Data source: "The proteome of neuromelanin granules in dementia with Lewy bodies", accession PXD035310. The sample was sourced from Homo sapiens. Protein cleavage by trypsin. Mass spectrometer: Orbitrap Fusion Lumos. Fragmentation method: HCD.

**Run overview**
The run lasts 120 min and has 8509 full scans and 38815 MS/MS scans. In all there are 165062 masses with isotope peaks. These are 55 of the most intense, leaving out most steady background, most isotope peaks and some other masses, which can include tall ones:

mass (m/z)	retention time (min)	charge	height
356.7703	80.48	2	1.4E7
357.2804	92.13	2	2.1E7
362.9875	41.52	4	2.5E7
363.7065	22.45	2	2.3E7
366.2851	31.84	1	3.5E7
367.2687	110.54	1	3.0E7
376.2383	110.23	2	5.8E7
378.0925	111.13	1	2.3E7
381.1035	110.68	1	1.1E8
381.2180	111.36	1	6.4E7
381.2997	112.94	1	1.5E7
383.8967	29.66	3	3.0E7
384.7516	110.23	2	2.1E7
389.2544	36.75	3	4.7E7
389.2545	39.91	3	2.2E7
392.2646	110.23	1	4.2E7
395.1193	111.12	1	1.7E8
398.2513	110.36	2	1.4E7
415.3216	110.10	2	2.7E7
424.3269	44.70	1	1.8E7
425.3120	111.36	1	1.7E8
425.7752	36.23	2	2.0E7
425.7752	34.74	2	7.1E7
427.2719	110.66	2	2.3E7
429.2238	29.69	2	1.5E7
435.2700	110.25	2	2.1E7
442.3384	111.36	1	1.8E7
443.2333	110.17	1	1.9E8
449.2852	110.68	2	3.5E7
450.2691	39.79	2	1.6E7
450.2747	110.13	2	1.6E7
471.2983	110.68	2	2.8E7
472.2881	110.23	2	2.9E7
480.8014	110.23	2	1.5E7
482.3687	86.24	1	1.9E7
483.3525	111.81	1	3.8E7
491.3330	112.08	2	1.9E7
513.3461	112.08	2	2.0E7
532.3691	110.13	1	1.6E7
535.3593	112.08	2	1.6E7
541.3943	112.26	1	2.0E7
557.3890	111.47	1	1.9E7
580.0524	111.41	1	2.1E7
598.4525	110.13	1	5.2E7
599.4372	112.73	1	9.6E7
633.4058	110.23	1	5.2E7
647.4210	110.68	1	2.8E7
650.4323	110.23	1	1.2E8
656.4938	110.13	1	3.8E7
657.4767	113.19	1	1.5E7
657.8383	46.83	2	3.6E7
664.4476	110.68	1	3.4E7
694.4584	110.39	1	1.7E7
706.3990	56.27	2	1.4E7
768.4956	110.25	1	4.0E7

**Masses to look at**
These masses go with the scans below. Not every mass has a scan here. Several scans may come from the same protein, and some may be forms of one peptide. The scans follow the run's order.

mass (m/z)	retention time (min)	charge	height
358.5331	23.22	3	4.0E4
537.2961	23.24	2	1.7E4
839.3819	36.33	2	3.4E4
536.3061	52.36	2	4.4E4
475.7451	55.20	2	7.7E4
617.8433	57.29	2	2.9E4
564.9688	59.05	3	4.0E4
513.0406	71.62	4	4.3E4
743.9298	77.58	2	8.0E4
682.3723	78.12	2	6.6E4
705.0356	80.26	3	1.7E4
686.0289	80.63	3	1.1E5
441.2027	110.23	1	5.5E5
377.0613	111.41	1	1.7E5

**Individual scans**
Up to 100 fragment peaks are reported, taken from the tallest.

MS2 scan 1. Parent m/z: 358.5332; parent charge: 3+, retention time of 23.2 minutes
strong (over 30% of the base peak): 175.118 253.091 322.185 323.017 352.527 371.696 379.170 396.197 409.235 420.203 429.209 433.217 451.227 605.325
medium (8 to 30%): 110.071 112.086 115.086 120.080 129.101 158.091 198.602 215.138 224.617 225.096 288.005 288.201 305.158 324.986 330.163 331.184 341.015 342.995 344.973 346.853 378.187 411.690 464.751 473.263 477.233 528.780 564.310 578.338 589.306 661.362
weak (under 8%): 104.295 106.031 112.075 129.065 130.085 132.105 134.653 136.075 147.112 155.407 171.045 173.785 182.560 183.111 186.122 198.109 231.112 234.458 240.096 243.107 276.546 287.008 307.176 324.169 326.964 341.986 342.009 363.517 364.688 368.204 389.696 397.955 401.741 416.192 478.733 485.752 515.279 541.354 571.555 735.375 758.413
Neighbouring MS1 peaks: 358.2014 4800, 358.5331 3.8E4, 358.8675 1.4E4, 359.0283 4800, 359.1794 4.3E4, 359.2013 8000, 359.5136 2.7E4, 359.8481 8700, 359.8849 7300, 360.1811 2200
Potential peptides:
1. QQRPLEFR (almost certain)
Protein: Myeloid leukemia factor 2 (MLF2, Q15773)
Marked peaks: {"175.118": "y1+", "322.185": "y2+", "451.227": "y3+", "564.310": "y4+", "661.362": "y5+", "331.184": "y5++", "409.235": "y6++", "473.263": "y7++", "158.091": "y1-NH3+", "305.158": "y2-NH3+", "433.217": "y3-H2O+", "464.751": "y7-NH3++", "240.096": "b2-NH3+", "396.197": "b3-NH3+", "198.109": "b3-H2O++", "198.602": "b3-NH3++", "735.375": "b6-NH3+", "352.527": "precursor-H2O+++", "112.086": "imm(R-NH3)", "120.080": "imm(F)"}

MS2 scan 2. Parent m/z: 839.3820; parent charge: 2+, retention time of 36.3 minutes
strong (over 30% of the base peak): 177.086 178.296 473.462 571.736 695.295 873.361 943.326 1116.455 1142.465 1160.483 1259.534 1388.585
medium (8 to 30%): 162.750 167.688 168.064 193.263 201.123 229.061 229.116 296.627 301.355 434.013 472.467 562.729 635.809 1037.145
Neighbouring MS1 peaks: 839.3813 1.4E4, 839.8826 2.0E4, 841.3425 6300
Potential peptides:
1. ANRADSEEEGTVELSA (highly likely)
Protein: Cytoplasmic dynein 1 intermediate chain 1 (DYNC1I1, O14576)
Marked peaks: {"177.086": "y2+", "873.361": "b8+", "1160.483": "b11+", "1259.534": "b12+", "1388.585": "b13+", "1142.465": "b11-H2O+", "571.736": "b11-H2O++", "201.123": "internal-TV", "229.116": "internal-VE"}

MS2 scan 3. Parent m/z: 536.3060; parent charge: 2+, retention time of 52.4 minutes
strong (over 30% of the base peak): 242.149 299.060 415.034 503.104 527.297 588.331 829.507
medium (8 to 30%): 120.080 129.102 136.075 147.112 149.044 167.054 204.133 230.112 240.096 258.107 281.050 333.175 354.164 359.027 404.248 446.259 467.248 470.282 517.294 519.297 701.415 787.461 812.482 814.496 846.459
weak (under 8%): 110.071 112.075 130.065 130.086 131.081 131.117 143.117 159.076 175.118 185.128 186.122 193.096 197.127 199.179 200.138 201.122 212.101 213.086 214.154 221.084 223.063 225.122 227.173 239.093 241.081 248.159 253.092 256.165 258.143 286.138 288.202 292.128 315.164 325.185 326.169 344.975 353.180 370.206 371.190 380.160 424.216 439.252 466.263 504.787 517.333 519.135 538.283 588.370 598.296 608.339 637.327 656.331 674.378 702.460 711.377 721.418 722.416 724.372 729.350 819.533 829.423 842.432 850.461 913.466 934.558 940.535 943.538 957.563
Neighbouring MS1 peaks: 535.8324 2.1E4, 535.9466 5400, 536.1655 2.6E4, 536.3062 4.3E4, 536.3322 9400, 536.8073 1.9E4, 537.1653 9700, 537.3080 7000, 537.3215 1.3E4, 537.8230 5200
Potential peptides:
1. QEILAALE(+57.02)K (about even)
2. QEILAALEK(+57.02) (less likely)
Protein: Prosaposin (PSAP, P07602), if the peptide is right
Marked peaks under the best match: {"147.112": "y1+", "333.175": "y2+", "446.259": "y3+", "517.294": "y4+", "588.331": "y5+", "701.415": "y6+", "814.496": "y7+", "943.538": "y8+", "258.107": "b2+", "371.190": "b3+", "129.102": "y1-H2O+", "130.086": "y1-NH3+", "315.164": "y2-H2O+", "240.096": "b2-H2O+", "241.081": "b2-NH3+", "353.180": "b3-H2O+", "354.164": "b3-NH3+", "466.263": "b4-H2O+", "467.248": "b4-NH3+", "538.283": "b5-NH3+", "608.339": "b6-H2O+", "721.418": "b7-H2O+", "230.112": "a2+", "527.297": "precursor-H2O++", "256.165": "internal-LAA"}

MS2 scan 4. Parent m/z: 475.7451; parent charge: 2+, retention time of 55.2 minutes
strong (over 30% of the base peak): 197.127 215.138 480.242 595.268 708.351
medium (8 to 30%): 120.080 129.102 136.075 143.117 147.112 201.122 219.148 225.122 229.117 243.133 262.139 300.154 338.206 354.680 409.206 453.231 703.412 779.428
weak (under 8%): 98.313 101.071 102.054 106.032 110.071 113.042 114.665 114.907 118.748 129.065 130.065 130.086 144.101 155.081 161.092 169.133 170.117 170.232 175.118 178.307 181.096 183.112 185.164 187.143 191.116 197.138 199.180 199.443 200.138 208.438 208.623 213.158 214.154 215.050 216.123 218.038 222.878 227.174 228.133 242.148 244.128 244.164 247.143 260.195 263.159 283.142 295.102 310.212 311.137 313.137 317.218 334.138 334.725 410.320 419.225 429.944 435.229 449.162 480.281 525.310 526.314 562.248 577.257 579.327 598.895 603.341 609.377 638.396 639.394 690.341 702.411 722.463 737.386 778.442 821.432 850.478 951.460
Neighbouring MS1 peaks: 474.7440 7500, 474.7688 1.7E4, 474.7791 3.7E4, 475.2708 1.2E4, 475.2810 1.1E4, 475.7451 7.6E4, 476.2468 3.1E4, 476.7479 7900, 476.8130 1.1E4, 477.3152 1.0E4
Potential peptides:
1. EILDAFDK (almost certain)
Protein: Prosaposin (PSAP, P07602)
Marked peaks: {"147.112": "y1+", "262.139": "y2+", "409.206": "y3+", "480.242": "y4+", "595.268": "y5+", "708.351": "y6+", "354.680": "y6++", "821.432": "y7+", "243.133": "b2+", "129.102": "y1-H2O+", "130.086": "y1-NH3+", "244.128": "y2-H2O+", "577.257": "y5-H2O+", "690.341": "y6-H2O+", "225.122": "b2-H2O+", "338.206": "b3-H2O+", "453.231": "b4-H2O+", "102.054": "a1+", "215.138": "a2+", "199.180": "internal-IL-CO", "201.122": "internal-LD-CO", "227.174": "internal-IL", "229.117": "internal-LD", "300.154": "internal-LDA", "334.138": "internal-DAF", "449.162": "internal-DAFD", "120.080": "imm(F)"}

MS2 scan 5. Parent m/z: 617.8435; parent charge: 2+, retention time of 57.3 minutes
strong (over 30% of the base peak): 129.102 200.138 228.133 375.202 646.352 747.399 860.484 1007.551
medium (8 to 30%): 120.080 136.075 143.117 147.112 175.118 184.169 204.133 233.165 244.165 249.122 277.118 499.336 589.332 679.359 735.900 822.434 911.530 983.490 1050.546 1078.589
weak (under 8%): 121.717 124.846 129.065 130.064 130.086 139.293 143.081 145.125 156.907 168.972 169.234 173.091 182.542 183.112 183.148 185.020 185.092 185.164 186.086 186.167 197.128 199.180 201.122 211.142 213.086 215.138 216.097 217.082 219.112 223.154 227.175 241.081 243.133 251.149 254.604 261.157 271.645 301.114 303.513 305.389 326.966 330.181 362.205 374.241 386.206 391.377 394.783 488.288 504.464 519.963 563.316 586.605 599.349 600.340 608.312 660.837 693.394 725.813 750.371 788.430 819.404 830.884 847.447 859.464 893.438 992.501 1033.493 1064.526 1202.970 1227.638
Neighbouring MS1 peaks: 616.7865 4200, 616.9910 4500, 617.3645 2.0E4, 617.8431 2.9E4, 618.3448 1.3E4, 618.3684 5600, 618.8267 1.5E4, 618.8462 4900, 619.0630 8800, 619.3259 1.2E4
Potential peptides:
1. QVFLDRDLTK (more likely than not)
Protein: Kinesin-like protein KIF28P (KIF28P, B7ZC32), if the peptide is right
Marked peaks: {"147.112": "y1+", "747.399": "y6+", "860.484": "y7+", "1007.551": "y8+", "228.133": "b2+", "375.202": "b3+", "488.288": "b4+", "129.102": "y1-H2O+", "130.086": "y1-NH3+", "200.138": "a2+", "197.128": "internal-LT-H2O", "215.138": "internal-LT", "233.165": "internal-FL-CO", "261.157": "internal-FL", "120.080": "imm(F)"}

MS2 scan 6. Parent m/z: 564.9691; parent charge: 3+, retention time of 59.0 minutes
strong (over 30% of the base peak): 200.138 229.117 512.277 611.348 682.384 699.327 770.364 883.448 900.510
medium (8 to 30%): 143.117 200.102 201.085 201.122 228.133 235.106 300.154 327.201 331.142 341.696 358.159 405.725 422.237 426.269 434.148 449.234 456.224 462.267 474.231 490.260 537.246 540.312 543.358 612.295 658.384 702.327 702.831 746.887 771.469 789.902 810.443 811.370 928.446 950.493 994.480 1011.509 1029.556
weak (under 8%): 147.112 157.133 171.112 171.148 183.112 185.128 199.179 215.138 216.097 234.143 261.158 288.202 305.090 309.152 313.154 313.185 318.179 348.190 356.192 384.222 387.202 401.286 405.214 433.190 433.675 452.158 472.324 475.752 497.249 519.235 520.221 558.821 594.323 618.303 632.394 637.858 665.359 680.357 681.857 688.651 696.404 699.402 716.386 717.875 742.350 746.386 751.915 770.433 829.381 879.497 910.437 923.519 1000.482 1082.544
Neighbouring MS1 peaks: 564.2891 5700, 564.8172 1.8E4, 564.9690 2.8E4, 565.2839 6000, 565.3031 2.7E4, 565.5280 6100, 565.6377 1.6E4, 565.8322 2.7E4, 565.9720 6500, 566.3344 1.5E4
Potential peptides:
1. (+57.02)-AVVVNAAQLASYSQSK (about even)
Protein: Mitochondrial 2-oxoglutarate/malate carrier protein (SLC25A11, Q02978), if the peptide is right
Marked peaks: {"147.112": "y1+", "234.143": "y2+", "449.234": "y4+", "612.295": "y5+", "699.327": "y6+", "770.364": "y7+", "883.448": "y8+", "1011.509": "y9+", "1082.544": "y10+", "228.133": "b2+", "327.201": "b3+", "426.269": "b4+", "540.312": "b5+", "611.348": "b6+", "682.384": "b7+", "810.443": "b8+", "923.519": "b9+", "994.480": "y9-NH3+", "497.249": "y9-H2O++", "594.323": "b6-NH3+", "665.359": "b7-NH3+", "200.138": "a2+", "157.133": "internal-LA-CO", "185.128": "internal-LA", "200.102": "internal-AQ", "216.097": "internal-SQ", "313.185": "internal-VVN", "356.192": "internal-VNAA", "384.222": "internal-VVNA"}

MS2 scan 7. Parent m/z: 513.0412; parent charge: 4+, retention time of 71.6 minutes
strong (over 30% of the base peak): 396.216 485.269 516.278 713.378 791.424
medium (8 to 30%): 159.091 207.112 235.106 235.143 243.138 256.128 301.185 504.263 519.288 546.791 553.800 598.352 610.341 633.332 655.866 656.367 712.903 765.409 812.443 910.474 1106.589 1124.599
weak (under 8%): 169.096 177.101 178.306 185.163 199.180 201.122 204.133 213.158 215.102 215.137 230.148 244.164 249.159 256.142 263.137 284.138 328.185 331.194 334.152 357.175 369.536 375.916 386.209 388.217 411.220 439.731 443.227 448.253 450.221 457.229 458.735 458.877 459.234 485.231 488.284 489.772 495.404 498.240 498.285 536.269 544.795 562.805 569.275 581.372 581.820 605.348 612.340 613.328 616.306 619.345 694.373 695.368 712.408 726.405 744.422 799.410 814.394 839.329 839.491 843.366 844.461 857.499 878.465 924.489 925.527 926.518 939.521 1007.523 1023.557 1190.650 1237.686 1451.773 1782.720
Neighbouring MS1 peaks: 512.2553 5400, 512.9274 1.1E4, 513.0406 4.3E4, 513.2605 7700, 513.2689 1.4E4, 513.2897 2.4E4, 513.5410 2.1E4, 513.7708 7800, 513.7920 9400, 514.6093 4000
Potential peptides: unassigned

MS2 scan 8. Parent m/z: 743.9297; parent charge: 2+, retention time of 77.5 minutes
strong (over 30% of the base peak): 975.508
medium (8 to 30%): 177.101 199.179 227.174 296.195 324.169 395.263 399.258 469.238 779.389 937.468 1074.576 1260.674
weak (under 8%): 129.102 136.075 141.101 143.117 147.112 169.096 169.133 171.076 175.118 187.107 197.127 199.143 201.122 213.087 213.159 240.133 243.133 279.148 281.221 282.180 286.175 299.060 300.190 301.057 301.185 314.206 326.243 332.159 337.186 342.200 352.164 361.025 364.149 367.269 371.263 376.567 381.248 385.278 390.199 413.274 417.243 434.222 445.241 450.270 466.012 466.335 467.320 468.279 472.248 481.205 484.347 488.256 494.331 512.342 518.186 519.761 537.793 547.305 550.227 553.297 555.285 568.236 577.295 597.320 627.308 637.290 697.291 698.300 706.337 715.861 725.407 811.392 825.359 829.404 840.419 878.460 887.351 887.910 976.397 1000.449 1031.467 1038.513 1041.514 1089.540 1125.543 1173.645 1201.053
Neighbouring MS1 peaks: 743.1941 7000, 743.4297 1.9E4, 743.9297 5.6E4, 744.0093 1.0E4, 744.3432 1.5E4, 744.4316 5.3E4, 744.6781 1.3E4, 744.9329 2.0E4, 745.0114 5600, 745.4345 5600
Potential peptides:
1. LLSVVPVPEGYSVK (almost certain)
Protein: Adipose-secreted signaling protein (ADISSP, Q9GZN8)
Marked peaks: {"147.112": "y1+", "553.297": "y5+", "779.389": "y7+", "390.199": "y7++", "878.460": "y8+", "975.508": "y9+", "488.256": "y9++", "1074.576": "y10+", "537.793": "y10++", "1173.645": "y11+", "1260.674": "y12+", "227.174": "b2+", "314.206": "b3+", "413.274": "b4+", "512.342": "b5+", "129.102": "y1-H2O+", "296.195": "b3-H2O+", "395.263": "b4-H2O+", "494.331": "b5-H2O+", "199.179": "a2+", "385.278": "a4+", "484.347": "a5+", "169.096": "internal-SV-H2O", "169.133": "internal-VP-CO", "187.107": "internal-SV", "197.127": "internal-VP", "199.143": "internal-VV", "201.122": "internal-LS", "282.180": "internal-LSV-H2O", "286.175": "internal-SVV", "300.190": "internal-LSV", "399.258": "internal-LSVV", "136.075": "imm(Y)"}

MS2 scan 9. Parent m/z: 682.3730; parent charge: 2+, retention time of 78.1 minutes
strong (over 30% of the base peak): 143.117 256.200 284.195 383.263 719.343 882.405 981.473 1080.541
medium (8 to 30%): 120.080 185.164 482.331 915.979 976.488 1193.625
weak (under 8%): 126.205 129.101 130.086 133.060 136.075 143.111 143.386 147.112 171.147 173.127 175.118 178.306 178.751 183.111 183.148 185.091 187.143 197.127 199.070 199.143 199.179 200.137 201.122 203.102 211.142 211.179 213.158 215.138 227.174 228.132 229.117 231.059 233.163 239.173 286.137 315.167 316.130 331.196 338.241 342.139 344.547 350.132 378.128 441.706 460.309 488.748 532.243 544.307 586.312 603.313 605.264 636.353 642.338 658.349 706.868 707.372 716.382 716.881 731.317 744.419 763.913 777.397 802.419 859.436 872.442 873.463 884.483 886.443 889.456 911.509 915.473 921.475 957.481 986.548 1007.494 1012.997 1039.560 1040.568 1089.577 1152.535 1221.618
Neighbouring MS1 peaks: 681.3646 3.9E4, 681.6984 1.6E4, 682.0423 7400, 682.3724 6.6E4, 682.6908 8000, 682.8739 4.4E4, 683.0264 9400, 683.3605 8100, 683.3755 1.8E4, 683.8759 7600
Potential peptides: no reliable match

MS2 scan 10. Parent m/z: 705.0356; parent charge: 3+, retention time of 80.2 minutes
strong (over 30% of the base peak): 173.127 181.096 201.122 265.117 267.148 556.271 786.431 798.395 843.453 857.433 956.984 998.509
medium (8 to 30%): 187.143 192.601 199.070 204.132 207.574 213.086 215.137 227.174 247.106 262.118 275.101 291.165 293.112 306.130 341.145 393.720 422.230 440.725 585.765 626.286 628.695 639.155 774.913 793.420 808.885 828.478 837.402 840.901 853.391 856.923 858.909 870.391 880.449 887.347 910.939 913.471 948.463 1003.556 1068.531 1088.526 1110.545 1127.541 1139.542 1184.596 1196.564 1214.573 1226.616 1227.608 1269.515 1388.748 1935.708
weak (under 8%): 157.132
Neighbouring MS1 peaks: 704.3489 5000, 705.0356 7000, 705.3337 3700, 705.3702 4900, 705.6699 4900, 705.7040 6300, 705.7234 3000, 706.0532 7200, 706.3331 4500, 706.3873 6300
Potential peptides:
1. SLSLGGH(+57.02)VGFDSLPDQLVSK (less likely)
2. SLSLGGHVGFDSLPDQLVSK(+57.02) (less likely)
3. SLSLGGHVGFD(+57.02)SLPDQLVSK (less likely)
Protein: Septin-8 (SEPTIN8, Q92599), if the peptide is right
Marked peaks under the best match: {"786.431": "y7+", "393.720": "y7++", "856.923": "y16++", "913.471": "y17++", "956.984": "y18++", "201.122": "b2+", "1127.541": "b11+", "1214.573": "b12+", "215.137": "y4-NH3++", "1196.564": "b12-H2O+", "173.127": "a2+", "341.145": "internal-PDQ"}

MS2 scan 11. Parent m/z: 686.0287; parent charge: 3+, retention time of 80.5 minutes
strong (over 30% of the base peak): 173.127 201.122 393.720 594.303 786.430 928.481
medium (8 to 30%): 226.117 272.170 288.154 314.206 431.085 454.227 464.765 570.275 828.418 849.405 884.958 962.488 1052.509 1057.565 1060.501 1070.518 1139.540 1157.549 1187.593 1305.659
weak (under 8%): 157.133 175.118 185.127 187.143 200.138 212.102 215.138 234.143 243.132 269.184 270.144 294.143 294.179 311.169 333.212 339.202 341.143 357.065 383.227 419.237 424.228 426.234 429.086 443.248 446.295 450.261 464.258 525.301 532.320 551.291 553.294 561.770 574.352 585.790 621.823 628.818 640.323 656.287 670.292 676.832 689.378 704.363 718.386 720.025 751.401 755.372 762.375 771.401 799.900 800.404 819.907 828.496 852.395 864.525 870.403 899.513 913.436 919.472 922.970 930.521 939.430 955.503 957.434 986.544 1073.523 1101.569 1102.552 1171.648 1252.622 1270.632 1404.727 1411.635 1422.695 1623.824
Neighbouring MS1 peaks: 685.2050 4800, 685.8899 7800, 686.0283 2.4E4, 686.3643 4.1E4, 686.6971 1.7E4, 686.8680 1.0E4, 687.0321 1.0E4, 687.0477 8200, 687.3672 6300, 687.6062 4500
Potential peptides:
1. SLSLGGHVGFDSLPDQLVSK (almost certain)
Protein: Septin-8 (SEPTIN8, Q92599)
Marked peaks: {"234.143": "y2+", "333.212": "y3+", "446.295": "y4+", "574.352": "y5+", "689.378": "y6+", "786.430": "y7+", "393.720": "y7++", "899.513": "y8+", "450.261": "y8++", "986.544": "y9+", "1101.569": "y10+", "551.291": "y10++", "1305.659": "y12+", "1404.727": "y13+", "771.401": "y14++", "799.900": "y15++", "828.418": "y16++", "884.958": "y17++", "928.481": "y18++", "201.122": "b2+", "288.154": "b3+", "751.401": "b8+", "955.503": "b10+", "1070.518": "b11+", "1157.549": "b12+", "1270.632": "b13+", "215.138": "y4-NH3++", "819.907": "y16-NH3++", "919.472": "y18-H2O++", "270.144": "b3-H2O+", "383.227": "b4-H2O+", "1052.509": "b11-H2O+", "1139.540": "b12-H2O+", "570.275": "b12-H2O++", "1252.622": "b13-H2O+", "173.127": "a2+", "314.206": "internal-LSL", "341.143": "internal-PDQ", "454.227": "internal-LPDQ", "553.294": "internal-PDQLV", "640.323": "internal-PDQLVS", "800.404": "y15++ isotope"}

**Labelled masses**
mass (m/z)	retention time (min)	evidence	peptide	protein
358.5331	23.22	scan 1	QQRPLEFR	MLF2
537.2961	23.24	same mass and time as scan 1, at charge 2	QQRPLEFR	MLF2
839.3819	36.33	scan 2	ANRADSEEEGTVELSA	DYNC1I1
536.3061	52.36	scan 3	QEILAALE(+57.02)K (uncertain)	PSAP, if the peptide is right
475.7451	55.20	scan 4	EILDAFDK	PSAP
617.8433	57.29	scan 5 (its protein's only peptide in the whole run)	QVFLDRDLTK (uncertain)	KIF28P, if the peptide is right (rests on one peptide)
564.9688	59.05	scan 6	(+57.02)-AVVVNAAQLASYSQSK (uncertain)	SLC25A11, if the peptide is right
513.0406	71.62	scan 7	unlabelled	-
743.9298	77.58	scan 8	LLSVVPVPEGYSVK	ADISSP
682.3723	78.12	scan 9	unlabelled	-
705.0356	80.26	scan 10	SLSLGGH(+57.02)VGFDSLPDQLVSK (only a guess)	SEPTIN8, if the peptide is right
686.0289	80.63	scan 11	SLSLGGHVGFDSLPDQLVSK	SEPTIN8
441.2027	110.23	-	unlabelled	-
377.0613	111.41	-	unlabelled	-